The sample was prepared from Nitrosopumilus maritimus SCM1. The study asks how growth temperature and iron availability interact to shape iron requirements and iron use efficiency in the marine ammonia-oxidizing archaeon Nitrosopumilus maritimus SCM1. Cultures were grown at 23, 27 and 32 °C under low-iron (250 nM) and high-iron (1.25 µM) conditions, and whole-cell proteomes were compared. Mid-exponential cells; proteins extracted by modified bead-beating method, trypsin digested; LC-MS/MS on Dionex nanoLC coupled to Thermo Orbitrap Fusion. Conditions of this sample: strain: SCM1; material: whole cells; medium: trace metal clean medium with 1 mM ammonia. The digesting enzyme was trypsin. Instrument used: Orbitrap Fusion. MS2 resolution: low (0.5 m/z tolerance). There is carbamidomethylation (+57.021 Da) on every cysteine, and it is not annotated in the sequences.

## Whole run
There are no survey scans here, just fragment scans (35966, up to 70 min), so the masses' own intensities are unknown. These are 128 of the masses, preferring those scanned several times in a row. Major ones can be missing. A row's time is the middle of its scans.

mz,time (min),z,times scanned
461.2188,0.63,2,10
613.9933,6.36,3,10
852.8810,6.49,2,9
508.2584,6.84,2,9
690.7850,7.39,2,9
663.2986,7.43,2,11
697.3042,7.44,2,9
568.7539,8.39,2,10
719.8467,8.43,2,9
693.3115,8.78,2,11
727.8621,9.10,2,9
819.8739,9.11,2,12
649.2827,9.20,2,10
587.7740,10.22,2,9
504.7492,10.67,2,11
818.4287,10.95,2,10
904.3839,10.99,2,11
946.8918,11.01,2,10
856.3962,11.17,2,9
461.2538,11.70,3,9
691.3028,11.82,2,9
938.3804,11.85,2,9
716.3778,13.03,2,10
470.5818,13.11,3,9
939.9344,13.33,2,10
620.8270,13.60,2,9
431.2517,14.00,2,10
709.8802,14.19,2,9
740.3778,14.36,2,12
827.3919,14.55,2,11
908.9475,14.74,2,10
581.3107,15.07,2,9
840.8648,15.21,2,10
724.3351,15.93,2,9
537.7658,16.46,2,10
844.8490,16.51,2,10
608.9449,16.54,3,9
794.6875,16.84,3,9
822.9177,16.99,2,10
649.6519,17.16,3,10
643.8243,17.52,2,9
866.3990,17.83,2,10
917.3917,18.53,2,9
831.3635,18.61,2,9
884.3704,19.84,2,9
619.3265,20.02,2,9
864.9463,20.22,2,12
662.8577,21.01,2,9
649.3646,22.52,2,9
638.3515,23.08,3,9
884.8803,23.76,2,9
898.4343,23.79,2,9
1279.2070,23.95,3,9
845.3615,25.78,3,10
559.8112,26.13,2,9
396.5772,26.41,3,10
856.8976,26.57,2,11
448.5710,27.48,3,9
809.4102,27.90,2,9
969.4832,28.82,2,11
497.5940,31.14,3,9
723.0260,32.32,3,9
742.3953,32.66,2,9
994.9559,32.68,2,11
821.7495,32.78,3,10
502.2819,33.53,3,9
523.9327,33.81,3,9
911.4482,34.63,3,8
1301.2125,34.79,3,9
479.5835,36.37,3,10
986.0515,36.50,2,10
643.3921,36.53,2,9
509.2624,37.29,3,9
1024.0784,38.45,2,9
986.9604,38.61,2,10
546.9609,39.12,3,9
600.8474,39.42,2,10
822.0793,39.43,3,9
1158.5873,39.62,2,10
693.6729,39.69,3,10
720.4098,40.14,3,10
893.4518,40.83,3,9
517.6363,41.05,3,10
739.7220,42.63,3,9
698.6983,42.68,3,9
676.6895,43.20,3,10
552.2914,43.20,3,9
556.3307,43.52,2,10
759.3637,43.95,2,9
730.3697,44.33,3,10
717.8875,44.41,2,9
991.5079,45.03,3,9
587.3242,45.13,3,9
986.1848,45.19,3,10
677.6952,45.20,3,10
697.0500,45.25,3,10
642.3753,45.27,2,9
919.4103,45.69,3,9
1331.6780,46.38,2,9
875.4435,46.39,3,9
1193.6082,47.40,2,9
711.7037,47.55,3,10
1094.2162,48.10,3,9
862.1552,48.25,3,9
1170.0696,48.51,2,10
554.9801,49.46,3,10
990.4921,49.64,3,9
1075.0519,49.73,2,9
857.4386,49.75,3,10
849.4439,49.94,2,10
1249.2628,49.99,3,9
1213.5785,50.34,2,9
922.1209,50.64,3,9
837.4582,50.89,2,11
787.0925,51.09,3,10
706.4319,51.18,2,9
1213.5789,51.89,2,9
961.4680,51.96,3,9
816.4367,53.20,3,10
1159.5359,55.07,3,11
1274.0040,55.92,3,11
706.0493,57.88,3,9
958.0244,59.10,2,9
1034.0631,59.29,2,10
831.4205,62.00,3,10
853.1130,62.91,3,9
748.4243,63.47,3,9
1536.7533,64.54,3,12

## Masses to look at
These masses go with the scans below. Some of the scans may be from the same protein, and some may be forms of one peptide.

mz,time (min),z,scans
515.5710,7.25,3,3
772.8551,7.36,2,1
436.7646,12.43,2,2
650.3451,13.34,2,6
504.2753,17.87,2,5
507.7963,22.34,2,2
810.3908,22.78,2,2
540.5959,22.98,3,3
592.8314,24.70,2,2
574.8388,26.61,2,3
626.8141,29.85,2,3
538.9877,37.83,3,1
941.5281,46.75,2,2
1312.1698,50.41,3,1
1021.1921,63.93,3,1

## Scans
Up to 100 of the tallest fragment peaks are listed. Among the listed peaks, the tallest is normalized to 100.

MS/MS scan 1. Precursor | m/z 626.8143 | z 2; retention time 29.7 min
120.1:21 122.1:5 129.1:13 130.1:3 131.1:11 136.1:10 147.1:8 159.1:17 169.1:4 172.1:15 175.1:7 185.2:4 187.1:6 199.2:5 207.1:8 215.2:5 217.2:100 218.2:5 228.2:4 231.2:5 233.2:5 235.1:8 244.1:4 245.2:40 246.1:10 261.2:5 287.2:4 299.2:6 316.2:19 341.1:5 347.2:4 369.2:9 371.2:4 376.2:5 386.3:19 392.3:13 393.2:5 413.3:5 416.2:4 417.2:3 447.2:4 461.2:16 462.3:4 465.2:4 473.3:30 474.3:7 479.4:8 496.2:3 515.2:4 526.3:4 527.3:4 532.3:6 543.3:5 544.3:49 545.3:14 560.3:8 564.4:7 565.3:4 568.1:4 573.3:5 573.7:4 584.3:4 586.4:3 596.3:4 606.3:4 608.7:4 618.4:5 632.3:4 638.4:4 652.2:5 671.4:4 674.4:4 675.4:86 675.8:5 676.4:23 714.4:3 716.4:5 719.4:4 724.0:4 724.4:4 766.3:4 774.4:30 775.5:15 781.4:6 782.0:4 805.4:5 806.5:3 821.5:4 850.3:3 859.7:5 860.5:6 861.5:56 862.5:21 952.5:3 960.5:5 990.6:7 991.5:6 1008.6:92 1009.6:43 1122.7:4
Peak identities: 120.1 is F immonium; 175.1 is y1; 217.2 is a2; 245.2 is b2; 369.2 is y3-NH3; 386.3 is y3; 392.3 is b3; 461.2 is b4-H2O; 462.3 is b4-H2O isotope; 473.3 is y4; 474.3 is y4 isotope; 479.4 is b4; 544.3 is y5; 545.3 is y5 isotope; 560.3 is b5-H2O; 675.4 is y6; 774.4 is y7; 775.5 is y7 isotope; 861.5 is y8; 862.5 is y8 isotope; 990.6 is y9-H2O; 1008.6 is y9; 1009.6 is y9 isotope
Proposed sequence: MIFSVMASPNR
P(correct): 0.99
From: Regulatory protein ArsR (Nmar_1628, A9A646)

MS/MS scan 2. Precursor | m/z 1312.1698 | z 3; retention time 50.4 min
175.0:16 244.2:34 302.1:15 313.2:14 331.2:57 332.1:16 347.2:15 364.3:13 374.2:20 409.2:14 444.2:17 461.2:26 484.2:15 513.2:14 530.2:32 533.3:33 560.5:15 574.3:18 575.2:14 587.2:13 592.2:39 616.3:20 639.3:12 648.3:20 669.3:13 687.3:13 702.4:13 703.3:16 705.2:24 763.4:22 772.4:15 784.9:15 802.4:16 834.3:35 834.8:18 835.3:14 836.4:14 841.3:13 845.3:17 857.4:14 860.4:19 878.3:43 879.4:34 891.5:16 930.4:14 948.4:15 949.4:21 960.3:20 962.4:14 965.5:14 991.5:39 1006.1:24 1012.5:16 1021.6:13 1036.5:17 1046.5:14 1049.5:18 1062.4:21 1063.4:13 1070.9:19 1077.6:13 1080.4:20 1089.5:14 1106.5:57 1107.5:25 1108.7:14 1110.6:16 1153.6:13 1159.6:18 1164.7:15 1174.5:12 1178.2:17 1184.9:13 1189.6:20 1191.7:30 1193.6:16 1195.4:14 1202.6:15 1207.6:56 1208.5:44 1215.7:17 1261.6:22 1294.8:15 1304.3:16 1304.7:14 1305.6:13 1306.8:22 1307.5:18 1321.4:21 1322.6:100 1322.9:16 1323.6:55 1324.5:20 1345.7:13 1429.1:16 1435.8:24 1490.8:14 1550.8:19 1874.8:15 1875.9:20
Peak identities: 244.2 is y2; 331.2 is y3; 533.3 is y5; 574.3 is b5-H2O; 592.2 is b5; 648.3 is y6; 687.3 is b6-H2O; 705.2 is b6; 763.4 is y7; 834.3 is b7; 860.4 is y8-H2O; 878.3 is y8; 948.4 is y17^2; 965.5 is b8; 991.5 is y9; 1080.4 is b9; 1089.5 is y10-NH3; 1106.5 is y10; 1107.5 is y10 isotope; 1164.7 is y21^2; 1207.6 is y11; 1208.5 is y11 isotope; 1307.5 is b23^2 or y24^2; 1322.6 is y12 or b11; 1435.8 is y13; 1550.8 is y14
Proposed sequence: MSDEELEMDLEGDLDADMDDDDLDTDLDDDSDSPK
P(correct): 0.99
From: Regulatory protein ArsR (Nmar_1628, A9A646)

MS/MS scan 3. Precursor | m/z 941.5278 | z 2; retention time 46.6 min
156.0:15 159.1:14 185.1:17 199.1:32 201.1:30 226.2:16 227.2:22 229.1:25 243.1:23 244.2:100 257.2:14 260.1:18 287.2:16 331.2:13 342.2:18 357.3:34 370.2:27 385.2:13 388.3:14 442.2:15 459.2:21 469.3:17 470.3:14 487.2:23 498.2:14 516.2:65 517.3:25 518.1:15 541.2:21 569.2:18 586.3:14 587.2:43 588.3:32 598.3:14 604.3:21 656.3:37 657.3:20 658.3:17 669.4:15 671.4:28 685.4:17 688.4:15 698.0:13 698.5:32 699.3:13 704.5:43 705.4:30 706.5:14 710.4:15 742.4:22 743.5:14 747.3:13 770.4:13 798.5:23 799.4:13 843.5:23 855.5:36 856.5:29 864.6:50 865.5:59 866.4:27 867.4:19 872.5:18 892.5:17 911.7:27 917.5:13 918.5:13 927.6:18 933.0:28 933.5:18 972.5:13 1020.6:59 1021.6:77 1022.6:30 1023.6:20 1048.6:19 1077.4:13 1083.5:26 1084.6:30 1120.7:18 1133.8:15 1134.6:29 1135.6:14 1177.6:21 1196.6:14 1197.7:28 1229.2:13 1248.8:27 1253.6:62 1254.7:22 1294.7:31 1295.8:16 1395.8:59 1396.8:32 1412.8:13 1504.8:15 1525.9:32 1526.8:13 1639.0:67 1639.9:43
Peak identities: 159.1 is b2; 226.2 is y2-H2O; 227.2 is y2-NH3; 244.2 is y2; 287.2 is b3; 357.3 is y3; 370.2 is b4-H2O; 388.3 is b4; 459.2 is a5; 469.3 is b5-H2O; 487.2 is b5; 685.4 is y6; 688.4 is b7-NH3; 698.5 is y12^2; 705.4 is b7; 706.5 is b7 isotope; 798.5 is y7; 799.4 is y7 isotope; 911.7 is y8; 1048.6 is y9; 1084.6 is b10; 1177.6 is y10; 1197.7 is b11; 1248.8 is y11; 1395.8 is y12; 1396.8 is y12 isotope; 1412.8 is b13; 1525.9 is b14; 1526.8 is b14 isotope; 1639.0 is b15; 1639.9 is b15 isotope
Proposed sequence: TGQTVFAEHLLTNILPK
P(correct): 0.99
From: Regulatory protein ArsR (Nmar_1628, A9A646)

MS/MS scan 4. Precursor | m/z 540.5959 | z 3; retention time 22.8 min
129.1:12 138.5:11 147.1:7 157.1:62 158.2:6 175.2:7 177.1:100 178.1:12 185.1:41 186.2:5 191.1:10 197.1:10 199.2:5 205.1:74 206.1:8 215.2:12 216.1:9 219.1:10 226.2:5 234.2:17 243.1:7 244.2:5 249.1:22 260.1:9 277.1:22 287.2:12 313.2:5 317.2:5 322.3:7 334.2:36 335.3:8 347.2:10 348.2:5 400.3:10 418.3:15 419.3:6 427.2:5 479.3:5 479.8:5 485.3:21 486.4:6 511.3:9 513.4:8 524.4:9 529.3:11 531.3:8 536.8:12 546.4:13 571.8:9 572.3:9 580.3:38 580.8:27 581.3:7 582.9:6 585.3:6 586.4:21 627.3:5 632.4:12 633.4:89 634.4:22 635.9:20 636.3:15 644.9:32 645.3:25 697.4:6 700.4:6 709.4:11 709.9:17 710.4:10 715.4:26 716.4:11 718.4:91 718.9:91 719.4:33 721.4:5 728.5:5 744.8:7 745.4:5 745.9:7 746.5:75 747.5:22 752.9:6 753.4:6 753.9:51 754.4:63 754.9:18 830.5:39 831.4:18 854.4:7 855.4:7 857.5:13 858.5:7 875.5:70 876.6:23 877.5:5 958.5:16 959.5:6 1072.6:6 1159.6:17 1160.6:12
Peak identities: 157.1 is a2 or y1-H2O; 175.2 is y1; 185.1 is b2; 243.1 is y3^2; 322.3 is y2; 479.8 is y7^2; 485.3 is y3; 486.4 is y3 isotope; 536.8 is y8^2; 580.3 is y9^2; 586.4 is y4; 644.9 is y10^2; 697.4 is y5-H2O; 715.4 is y5; 716.4 is y5 isotope; 718.4 is y11^2; 753.9 is y12^2; 830.5 is y6; 831.4 is y6 isotope; 958.5 is y7; 959.5 is y7 isotope; 1072.6 is y8; 1159.6 is y9; 1160.6 is y9 isotope
Proposed sequence: LAFESNKDETYFR
P(correct): 0.99
From: Regulatory protein ArsR (Nmar_1628, A9A646)

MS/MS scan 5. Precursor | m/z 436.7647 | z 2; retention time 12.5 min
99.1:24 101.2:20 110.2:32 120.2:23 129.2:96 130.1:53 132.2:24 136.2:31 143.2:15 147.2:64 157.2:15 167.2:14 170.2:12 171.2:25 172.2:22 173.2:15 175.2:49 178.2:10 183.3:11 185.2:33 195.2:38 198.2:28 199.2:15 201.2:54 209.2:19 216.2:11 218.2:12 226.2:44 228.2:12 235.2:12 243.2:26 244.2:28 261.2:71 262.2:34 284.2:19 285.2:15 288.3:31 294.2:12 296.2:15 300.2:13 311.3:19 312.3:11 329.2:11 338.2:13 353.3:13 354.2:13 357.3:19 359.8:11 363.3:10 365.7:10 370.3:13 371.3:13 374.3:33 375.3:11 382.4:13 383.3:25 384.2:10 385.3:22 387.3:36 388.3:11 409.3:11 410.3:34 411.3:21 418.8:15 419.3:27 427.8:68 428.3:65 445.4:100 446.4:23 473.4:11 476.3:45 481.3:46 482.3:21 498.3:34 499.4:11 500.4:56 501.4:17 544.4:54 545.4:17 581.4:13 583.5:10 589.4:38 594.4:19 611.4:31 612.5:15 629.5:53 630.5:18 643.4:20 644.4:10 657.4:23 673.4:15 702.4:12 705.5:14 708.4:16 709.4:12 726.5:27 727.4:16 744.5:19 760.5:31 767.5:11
Peak identities: 101.2 is a1; 129.2 is y1-H2O; 147.2 is y1; 198.2 is b2-H2O; 216.2 is b2; 243.2 is y2-H2O; 244.2 is y2-NH3; 261.2 is y2; 311.3 is b3-H2O; 329.2 is b3; 357.3 is y3-NH3; 374.3 is y3; 375.3 is y3 isotope; 410.3 is b4-H2O; 427.8 is precursor-H2O^2; 445.4 is y4; 446.4 is y4 isotope; 481.3 is b5-H2O; 544.4 is y5; 545.4 is y5 isotope; 594.4 is b6-H2O; 657.4 is y6; 726.5 is b7; 727.4 is b7 isotope; 744.5 is y7
Proposed sequence: QSLVALNK
P(correct): 0.99
From: Regulatory protein ArsR (Nmar_1628, A9A646)

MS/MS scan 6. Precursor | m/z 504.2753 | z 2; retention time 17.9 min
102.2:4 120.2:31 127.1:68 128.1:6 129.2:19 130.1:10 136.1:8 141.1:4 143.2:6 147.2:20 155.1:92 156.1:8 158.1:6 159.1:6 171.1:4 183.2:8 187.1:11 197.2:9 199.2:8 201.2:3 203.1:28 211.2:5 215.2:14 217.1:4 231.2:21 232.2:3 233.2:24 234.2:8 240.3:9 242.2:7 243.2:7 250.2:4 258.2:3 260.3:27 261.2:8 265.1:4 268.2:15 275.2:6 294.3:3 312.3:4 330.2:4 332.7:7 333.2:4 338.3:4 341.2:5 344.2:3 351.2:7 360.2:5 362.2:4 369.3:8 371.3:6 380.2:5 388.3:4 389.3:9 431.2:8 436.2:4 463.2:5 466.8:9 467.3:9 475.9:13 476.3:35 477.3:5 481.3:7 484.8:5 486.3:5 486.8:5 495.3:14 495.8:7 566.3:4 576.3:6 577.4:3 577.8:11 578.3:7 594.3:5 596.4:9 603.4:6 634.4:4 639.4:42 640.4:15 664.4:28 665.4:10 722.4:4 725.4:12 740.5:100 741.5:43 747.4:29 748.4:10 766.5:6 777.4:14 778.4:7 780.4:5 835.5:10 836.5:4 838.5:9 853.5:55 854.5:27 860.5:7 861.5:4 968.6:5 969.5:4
Peak identities: 127.1 is a2; 129.2 is y1-H2O; 136.1 is Y immonium; 147.2 is y1; 155.1 is b2; 240.3 is a3; 242.2 is y2-H2O; 243.2 is y2-NH3; 250.2 is b3-H2O; 260.3 is y2; 268.2 is b3; 351.2 is b4-H2O; 369.3 is b4; 389.3 is y3; 475.9 is y8^2; 476.3 is y4; 477.3 is y4 isotope; 495.3 is precursor-H2O^2; 639.4 is y5; 640.4 is y5 isotope; 722.4 is y6-H2O; 740.5 is y6; 741.5 is y6 isotope; 748.4 is b7; 835.5 is y7-H2O; 853.5 is y7; 854.5 is y7 isotope; 861.5 is b8
Proposed sequence: GPLTYSELK
P(correct): 0.99
From: Regulatory protein ArsR (Nmar_1628, A9A646)

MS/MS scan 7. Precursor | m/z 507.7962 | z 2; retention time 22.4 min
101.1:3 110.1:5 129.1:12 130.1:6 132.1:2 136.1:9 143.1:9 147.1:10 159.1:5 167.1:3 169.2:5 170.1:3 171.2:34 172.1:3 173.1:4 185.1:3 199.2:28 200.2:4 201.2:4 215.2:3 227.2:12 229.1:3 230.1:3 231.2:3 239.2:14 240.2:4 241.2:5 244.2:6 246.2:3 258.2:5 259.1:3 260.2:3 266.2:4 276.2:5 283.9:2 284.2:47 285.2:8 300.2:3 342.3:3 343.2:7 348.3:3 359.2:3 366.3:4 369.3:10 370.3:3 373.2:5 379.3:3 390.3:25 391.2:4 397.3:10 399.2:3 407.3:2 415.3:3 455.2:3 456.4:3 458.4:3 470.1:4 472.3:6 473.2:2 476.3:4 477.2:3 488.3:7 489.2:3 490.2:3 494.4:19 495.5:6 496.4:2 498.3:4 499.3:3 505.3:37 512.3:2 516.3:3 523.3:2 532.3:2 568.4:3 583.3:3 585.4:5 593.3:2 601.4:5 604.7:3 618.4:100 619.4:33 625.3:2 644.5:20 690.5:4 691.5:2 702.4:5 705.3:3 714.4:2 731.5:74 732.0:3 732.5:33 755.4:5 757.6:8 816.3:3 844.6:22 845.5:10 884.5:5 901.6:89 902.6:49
Peak identities: 129.1 is y1-H2O; 143.1 is a2; 147.1 is y1; 171.2 is b2; 258.2 is y2-H2O; 266.2 is b3-H2O; 276.2 is y2; 284.2 is b3; 369.3 is a4; 373.2 is y3-NH3; 379.3 is b4-H2O; 390.3 is y3; 391.2 is y3 isotope; 397.3 is b4; 488.3 is y4-NH3; 489.2 is y4-NH3 isotope; 505.3 is y4; 601.4 is y5-NH3; 618.4 is y5; 619.4 is y5 isotope; 731.5 is y6; 844.6 is y7; 845.5 is y7 isotope; 884.5 is y8-NH3; 901.6 is y8; 902.6 is y8 isotope
Proposed sequence: IGLIIDNEK
P(correct): 0.99
From: Regulatory protein ArsR (Nmar_1628, A9A646)

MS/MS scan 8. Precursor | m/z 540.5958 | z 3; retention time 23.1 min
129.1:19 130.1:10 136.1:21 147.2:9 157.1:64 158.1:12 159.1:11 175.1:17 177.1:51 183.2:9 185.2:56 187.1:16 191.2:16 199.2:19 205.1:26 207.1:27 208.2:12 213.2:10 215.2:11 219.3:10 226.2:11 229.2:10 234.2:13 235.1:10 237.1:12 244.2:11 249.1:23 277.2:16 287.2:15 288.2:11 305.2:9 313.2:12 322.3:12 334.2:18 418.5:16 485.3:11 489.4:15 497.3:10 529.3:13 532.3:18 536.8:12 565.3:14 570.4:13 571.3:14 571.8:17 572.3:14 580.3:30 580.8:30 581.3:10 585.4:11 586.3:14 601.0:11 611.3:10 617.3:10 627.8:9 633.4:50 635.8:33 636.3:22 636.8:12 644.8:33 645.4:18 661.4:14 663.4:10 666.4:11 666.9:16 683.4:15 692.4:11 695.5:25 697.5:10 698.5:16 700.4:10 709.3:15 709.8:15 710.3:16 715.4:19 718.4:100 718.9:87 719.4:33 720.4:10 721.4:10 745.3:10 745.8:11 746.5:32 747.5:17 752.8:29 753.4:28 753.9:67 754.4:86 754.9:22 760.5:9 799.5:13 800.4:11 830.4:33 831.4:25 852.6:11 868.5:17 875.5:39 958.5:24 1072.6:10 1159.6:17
The same precursor as scan 4 and at about the same time. The peaks in common include that scan's y7, y8, y8^2, y9, y9^2, y10^2, y11^2 and y12^2.
Peak identities: 136.1 is Y immonium; 157.1 is a2 or y1-H2O; 175.1 is y1; 185.2 is b2; 305.2 is y2-NH3; 322.3 is y2; 485.3 is y3; 536.8 is y8^2; 580.3 is y9^2; 586.3 is y4; 644.8 is y10^2; 715.4 is y5; 718.4 is y11^2; 753.9 is y12^2; 830.4 is y6; 958.5 is y7; 1072.6 is y8; 1159.6 is y9
Proposed sequence: LAFESNKDETYFR
P(correct): 0.99
From: Regulatory protein ArsR (Nmar_1628, A9A646)

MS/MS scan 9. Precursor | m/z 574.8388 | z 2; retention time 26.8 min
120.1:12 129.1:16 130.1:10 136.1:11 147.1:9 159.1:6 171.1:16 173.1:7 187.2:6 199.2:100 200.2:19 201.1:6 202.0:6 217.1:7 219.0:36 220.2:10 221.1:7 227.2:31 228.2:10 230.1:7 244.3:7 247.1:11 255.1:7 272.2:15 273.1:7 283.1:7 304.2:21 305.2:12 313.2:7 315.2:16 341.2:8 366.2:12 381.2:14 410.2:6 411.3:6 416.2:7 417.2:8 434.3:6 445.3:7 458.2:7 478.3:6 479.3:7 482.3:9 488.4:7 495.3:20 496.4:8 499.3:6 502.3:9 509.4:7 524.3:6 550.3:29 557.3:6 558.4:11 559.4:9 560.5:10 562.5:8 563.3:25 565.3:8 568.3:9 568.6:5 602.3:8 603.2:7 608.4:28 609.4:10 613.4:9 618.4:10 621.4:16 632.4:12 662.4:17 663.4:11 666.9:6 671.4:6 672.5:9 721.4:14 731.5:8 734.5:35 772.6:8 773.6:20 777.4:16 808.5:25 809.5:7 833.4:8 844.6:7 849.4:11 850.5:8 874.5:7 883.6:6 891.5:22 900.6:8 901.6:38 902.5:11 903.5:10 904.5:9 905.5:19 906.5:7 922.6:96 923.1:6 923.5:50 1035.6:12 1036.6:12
Peak identities: 129.1 is y1-H2O; 136.1 is Y immonium; 147.1 is y1; 199.2 is a2; 227.2 is b2; 313.2 is a3; 341.2 is b3; 381.2 is y3; 410.2 is b4-H2O; 411.3 is b4-NH3; 478.3 is y4-NH3; 495.3 is y4; 496.4 is y4 isotope; 524.3 is b5-NH3; 608.4 is y5; 609.4 is y5 isotope; 721.4 is y6; 808.5 is y7; 809.5 is y7 isotope; 905.5 is y8-NH3; 906.5 is y8-NH3 isotope; 922.6 is y8; 1035.6 is y9
Proposed sequence: IINSIINAYK
P(correct): 0.99
From: Regulatory protein ArsR (Nmar_1628, A9A646)

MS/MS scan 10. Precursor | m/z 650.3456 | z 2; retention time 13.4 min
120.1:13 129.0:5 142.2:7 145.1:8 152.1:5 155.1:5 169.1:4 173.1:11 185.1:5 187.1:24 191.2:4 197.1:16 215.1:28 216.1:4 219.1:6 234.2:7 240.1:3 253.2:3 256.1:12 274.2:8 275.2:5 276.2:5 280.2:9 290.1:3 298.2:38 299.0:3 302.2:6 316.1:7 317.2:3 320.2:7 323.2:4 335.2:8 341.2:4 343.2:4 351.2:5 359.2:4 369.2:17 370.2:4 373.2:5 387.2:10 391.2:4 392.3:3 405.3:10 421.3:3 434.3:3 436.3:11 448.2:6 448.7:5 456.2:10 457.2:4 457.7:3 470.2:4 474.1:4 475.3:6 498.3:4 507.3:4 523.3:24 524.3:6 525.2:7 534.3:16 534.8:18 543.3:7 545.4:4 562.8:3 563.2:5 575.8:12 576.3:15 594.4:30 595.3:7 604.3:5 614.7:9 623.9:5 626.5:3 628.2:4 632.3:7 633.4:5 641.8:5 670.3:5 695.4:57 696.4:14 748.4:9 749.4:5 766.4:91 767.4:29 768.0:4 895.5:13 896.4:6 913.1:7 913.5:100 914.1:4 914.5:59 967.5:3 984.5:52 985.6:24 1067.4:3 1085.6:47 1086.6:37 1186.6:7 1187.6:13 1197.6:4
Peak identities: 120.1 is F immonium; 187.1 is a2; 197.1 is b2-H2O; 215.1 is b2; 234.2 is y2; 316.1 is b3; 335.2 is y3; 359.2 is a4; 369.2 is b4-H2O; 370.2 is b4-H2O isotope; 387.2 is b4; 436.3 is y4; 523.3 is y5; 524.3 is y5 isotope; 534.3 is b5; 543.3 is y11^2; 576.3 is y6-H2O; 594.4 is y6; 595.3 is y6 isotope; 695.4 is y7; 696.4 is y7 isotope; 748.4 is y8-H2O; 766.4 is y8; 767.4 is y8 isotope; 895.5 is y9-H2O; 913.5 is y9; 967.5 is y10-NH3; 984.5 is y10; 985.6 is y10 isotope; 1085.6 is y11; 1086.6 is y11 isotope; 1186.6 is y12
Proposed sequence: LTTAFATASTTSK
P(correct): 0.99
From: Regulatory protein ArsR (Nmar_1628, A9A646)

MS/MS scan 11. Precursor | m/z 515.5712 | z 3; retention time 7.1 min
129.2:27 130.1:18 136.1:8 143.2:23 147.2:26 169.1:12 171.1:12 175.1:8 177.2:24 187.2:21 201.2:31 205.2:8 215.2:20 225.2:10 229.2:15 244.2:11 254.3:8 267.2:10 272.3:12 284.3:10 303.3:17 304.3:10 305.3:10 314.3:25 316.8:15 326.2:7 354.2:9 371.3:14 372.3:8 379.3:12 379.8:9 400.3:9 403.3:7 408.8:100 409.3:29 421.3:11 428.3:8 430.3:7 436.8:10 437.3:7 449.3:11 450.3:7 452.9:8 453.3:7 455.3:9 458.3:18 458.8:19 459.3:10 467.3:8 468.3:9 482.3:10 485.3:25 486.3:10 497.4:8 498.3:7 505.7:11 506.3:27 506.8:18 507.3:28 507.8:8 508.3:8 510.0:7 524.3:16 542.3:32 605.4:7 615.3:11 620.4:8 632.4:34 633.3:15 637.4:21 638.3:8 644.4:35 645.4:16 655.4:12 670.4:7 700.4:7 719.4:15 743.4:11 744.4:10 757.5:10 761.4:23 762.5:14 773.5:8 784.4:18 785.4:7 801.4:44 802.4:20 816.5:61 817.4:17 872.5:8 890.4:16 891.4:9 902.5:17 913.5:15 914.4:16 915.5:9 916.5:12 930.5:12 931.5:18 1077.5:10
Peak identities: 129.2 is y1-H2O; 147.2 is y1; 171.1 is b2-H2O; 267.2 is y2-NH3; 284.3 is y2; 326.2 is b3; 354.2 is y3-NH3; 371.3 is y3; 455.3 is b4; 467.3 is y4-H2O; 468.3 is y4-NH3; 485.3 is y4; 486.3 is y4 isotope; 524.3 is b5-H2O; 542.3 is b5; 615.3 is y5-NH3; 632.4 is y5; 633.3 is y5 isotope; 637.4 is b6-H2O; 638.3 is b6-H2O isotope; 655.4 is b6; 761.4 is y6; 762.5 is y6 isotope; 784.4 is b7; 785.4 is b7 isotope; 890.4 is y7; 891.4 is y7 isotope; 913.5 is b8
Proposed sequence: TSHESIEEFNSHK
P(correct): 0.99
From: Regulatory protein ArsR (Nmar_1628, A9A646)

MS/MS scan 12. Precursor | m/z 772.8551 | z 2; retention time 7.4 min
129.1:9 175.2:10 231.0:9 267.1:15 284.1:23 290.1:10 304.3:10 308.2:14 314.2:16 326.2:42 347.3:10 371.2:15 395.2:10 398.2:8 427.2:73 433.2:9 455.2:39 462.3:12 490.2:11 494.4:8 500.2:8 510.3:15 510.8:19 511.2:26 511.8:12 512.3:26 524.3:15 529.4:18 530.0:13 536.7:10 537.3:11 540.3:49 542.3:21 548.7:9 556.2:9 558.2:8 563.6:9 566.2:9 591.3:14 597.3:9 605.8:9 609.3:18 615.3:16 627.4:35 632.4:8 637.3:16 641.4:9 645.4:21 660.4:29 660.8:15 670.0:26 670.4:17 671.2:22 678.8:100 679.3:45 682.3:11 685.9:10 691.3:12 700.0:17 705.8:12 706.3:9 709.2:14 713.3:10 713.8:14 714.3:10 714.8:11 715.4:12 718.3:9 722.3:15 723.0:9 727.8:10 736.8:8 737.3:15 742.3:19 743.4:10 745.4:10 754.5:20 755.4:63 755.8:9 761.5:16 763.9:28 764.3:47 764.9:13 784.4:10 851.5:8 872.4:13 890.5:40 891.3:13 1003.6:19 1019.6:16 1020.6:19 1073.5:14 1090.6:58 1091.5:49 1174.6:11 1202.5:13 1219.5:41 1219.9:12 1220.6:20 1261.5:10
Same neutral mass as scan 11, at another charge and at about the same time. The peaks in common include that scan's b4, b5, b7, y2, y3, y5, y6 and y7.
Peak identities: 129.1 is y1-H2O; 284.1 is y2; 308.2 is b3-H2O; 326.2 is b3; 371.2 is y3; 427.2 is a4; 455.2 is b4; 524.3 is b5-H2O; 542.3 is b5; 615.3 is y5-NH3; 632.4 is y5; 637.3 is b6-H2O; 678.8 is y11^2; 722.3 is y12^2; 761.5 is y6; 764.3 is precursor-H2O^2; 784.4 is b7; 872.4 is y7-H2O; 890.5 is y7; 891.3 is y7 isotope; 1003.6 is y8; 1073.5 is y9-NH3; 1090.6 is y9; 1091.5 is y9 isotope; 1174.6 is b10; 1219.5 is y10; 1261.5 is b11
Proposed sequence: TSHESIEEFNSHK
P(correct): 0.99
From: Regulatory protein ArsR (Nmar_1628, A9A646)

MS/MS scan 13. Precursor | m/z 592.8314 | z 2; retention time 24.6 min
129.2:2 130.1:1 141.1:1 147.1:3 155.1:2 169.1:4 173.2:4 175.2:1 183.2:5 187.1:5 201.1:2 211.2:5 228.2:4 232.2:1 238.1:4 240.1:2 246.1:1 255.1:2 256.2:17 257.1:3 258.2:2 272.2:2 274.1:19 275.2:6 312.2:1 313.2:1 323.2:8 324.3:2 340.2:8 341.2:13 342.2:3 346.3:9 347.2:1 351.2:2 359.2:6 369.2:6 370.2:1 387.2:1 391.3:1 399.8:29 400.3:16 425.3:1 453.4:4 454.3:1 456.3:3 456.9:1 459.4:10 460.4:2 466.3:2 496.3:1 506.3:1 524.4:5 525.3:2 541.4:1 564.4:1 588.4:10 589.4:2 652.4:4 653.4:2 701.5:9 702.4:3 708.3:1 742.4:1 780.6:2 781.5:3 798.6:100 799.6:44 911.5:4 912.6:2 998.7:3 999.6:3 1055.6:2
Peak identities: 129.2 is y1-H2O; 147.1 is y1; 169.1 is b2-H2O; 187.1 is b2; 256.2 is b3-H2O; 274.1 is b3; 275.2 is y2; 346.3 is y3; 351.2 is y6^2; 359.2 is a4; 369.2 is b4-H2O; 370.2 is b4-H2O isotope; 399.8 is y7^2; 459.4 is y4; 460.4 is y4 isotope; 588.4 is y5; 589.4 is y5 isotope; 701.5 is y6; 702.4 is y6 isotope; 780.6 is y7-H2O; 781.5 is y7-NH3; 798.6 is y7; 799.6 is y7 isotope; 911.5 is y8; 912.6 is y8 isotope; 998.7 is y9
Proposed sequence: EGSLPLELAQK
P(correct): 0.99
From: Regulatory protein ArsR (Nmar_1628, A9A646)

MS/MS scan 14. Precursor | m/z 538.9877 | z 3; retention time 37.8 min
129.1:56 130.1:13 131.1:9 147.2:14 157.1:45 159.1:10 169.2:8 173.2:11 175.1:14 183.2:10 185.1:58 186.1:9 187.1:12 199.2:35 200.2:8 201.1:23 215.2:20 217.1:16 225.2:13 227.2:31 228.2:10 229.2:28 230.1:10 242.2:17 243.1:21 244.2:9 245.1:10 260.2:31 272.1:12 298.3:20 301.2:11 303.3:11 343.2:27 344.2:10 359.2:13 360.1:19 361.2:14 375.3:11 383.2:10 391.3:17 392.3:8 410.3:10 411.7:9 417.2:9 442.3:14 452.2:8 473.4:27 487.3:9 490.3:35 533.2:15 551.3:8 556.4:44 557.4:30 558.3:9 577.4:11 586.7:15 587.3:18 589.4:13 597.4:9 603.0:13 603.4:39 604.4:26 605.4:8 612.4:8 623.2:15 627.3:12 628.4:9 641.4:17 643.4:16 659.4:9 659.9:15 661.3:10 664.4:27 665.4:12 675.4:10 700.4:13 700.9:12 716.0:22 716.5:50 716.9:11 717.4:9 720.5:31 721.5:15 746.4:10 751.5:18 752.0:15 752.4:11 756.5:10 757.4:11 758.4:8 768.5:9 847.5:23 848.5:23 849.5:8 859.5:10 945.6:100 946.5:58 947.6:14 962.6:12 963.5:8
Peak identities: 157.1 is a2 or y1-H2O; 175.1 is y1; 185.1 is b2; 298.3 is b3; 359.2 is y3; 473.4 is y9^2; 490.3 is y4; 577.4 is y5; 603.0 is y11^2; 659.4 is y12^2; 664.4 is y6; 665.4 is y6 isotope; 716.0 is y13^2; 751.5 is y14^2; 945.6 is y9; 946.5 is y9 isotope
Proposed sequence: LALLMKPALSSMALR
P(correct): 0.99
From: Regulatory protein ArsR (Nmar_1628, A9A646)

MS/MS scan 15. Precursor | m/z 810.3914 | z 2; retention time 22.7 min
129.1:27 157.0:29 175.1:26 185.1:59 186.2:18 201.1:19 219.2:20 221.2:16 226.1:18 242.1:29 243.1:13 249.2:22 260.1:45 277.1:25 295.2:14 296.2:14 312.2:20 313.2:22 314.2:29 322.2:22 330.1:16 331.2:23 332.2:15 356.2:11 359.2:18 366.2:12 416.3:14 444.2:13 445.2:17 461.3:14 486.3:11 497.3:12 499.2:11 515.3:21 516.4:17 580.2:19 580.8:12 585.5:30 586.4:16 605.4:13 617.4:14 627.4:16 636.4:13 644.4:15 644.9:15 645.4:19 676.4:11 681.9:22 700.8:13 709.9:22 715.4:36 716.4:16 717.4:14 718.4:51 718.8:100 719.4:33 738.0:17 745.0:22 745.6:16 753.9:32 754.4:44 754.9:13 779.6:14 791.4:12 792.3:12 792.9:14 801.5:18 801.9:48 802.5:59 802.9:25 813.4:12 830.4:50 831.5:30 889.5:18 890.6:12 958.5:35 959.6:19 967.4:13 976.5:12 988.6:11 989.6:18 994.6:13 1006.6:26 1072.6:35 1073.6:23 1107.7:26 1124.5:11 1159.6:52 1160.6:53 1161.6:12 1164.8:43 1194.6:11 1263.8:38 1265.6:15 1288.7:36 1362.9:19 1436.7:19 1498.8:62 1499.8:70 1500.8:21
The same neutral mass as scan 4, in a different charge state and at about the same time. Recurring here: that scan's y5, y6, y7, y8, y9, y10^2, y11^2 and y12^2.
Peak identities: 175.1 is y1; 185.1 is b2; 314.2 is b3-H2O; 322.2 is y2; 332.2 is b3; 461.3 is b4; 586.4 is y4; 644.4 is b6-H2O; 644.9 is y10^2; 645.4 is b6-NH3; 715.4 is y5; 716.4 is y5 isotope; 718.4 is y11^2; 753.9 is y12^2; 801.5 is precursor-H2O^2; 813.4 is y6-NH3; 830.4 is y6; 831.5 is y6 isotope; 958.5 is y7; 959.6 is y7 isotope; 1072.6 is y8; 1073.6 is y8 isotope; 1159.6 is y9; 1288.7 is y10
Proposed sequence: LAFESNKDETYFR
P(correct): 0.99
From: Regulatory protein ArsR (Nmar_1628, A9A646)

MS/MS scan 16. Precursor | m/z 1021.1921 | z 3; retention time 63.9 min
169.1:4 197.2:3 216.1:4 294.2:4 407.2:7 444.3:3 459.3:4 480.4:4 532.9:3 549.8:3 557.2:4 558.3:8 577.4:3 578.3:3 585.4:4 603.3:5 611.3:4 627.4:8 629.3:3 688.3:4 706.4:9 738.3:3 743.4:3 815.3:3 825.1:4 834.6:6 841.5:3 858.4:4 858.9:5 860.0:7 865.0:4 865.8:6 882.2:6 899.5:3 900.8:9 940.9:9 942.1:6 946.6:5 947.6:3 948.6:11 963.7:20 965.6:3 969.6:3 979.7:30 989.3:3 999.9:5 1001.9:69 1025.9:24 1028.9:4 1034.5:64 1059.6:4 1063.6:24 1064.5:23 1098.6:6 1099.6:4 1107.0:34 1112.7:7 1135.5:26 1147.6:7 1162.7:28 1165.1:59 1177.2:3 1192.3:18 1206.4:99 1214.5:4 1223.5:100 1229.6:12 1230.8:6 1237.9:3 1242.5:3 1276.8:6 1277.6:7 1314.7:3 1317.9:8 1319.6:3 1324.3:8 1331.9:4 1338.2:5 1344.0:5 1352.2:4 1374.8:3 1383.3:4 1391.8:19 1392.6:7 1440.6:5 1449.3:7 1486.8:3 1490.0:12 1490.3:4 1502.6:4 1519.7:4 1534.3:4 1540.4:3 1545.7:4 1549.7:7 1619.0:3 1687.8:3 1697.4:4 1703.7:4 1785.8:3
Peak identities: 294.2 is y2; 407.2 is y3; 480.4 is b5; 577.4 is y5; 627.4 is b6; 706.4 is y6; 834.6 is y8; 841.5 is b8; 948.6 is y9; 969.6 is b9; 1063.6 is y10; 1098.6 is b10; 1099.6 is b10 isotope; 1162.7 is y11; 1229.6 is b11; 1230.8 is b11 isotope; 1276.8 is y12; 1314.7 is a12; 1391.8 is y13; 1392.6 is y13 isotope; 1486.8 is y14-H2O; 1619.0 is y15; 1785.8 is b16
Proposed sequence: LGLPVFDVQEMITNLDNVDNGAEGLLFK
P(correct): 0.90
From: Regulatory protein ArsR (Nmar_1628, A9A646)

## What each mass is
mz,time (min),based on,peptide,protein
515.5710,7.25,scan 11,TSHESIEEFNSHK,Regulatory protein ArsR (A9A646)
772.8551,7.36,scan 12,TSHESIEEFNSHK,Regulatory protein ArsR (A9A646)
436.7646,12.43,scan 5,QSLVALNK,Regulatory protein ArsR (A9A646)
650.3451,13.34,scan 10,LTTAFATASTTSK,Regulatory protein ArsR (A9A646)
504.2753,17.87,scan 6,GPLTYSELK,Regulatory protein ArsR (A9A646)
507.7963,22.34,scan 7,IGLIIDNEK,Regulatory protein ArsR (A9A646)
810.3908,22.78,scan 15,LAFESNKDETYFR,Regulatory protein ArsR (A9A646)
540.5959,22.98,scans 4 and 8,LAFESNKDETYFR,Regulatory protein ArsR (A9A646)
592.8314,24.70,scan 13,EGSLPLELAQK,Regulatory protein ArsR (A9A646)
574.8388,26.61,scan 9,IINSIINAYK,Regulatory protein ArsR (A9A646)
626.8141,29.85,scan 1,MIFSVMASPNR,Regulatory protein ArsR (A9A646)
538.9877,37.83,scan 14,LALLMKPALSSMALR,Regulatory protein ArsR (A9A646)
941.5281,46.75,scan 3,TGQTVFAEHLLTNILPK,Regulatory protein ArsR (A9A646)
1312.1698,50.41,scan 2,MSDEELEMDLEGDLDADMDDDDLDTDLDDDSDSPK,Regulatory protein ArsR (A9A646)
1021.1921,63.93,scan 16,LGLPVFDVQEMITNLDNVDNGAEGLLFK,Regulatory protein ArsR (A9A646)

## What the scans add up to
- Scans 1, 2, 3, 4, 5, 6, 7, 8, 9, 10, 11, 12, 13, 14, 15 and 16: 13 peptides of Regulatory protein ArsR (Nmar_1628, A9A646). These scans cover residues 3-37, 51-61, 72-80, 104-111, 147-159, 167-177, 222-266, 367-379, 399-408, 419-427, 484-496 and 499-513 of its 723 residues.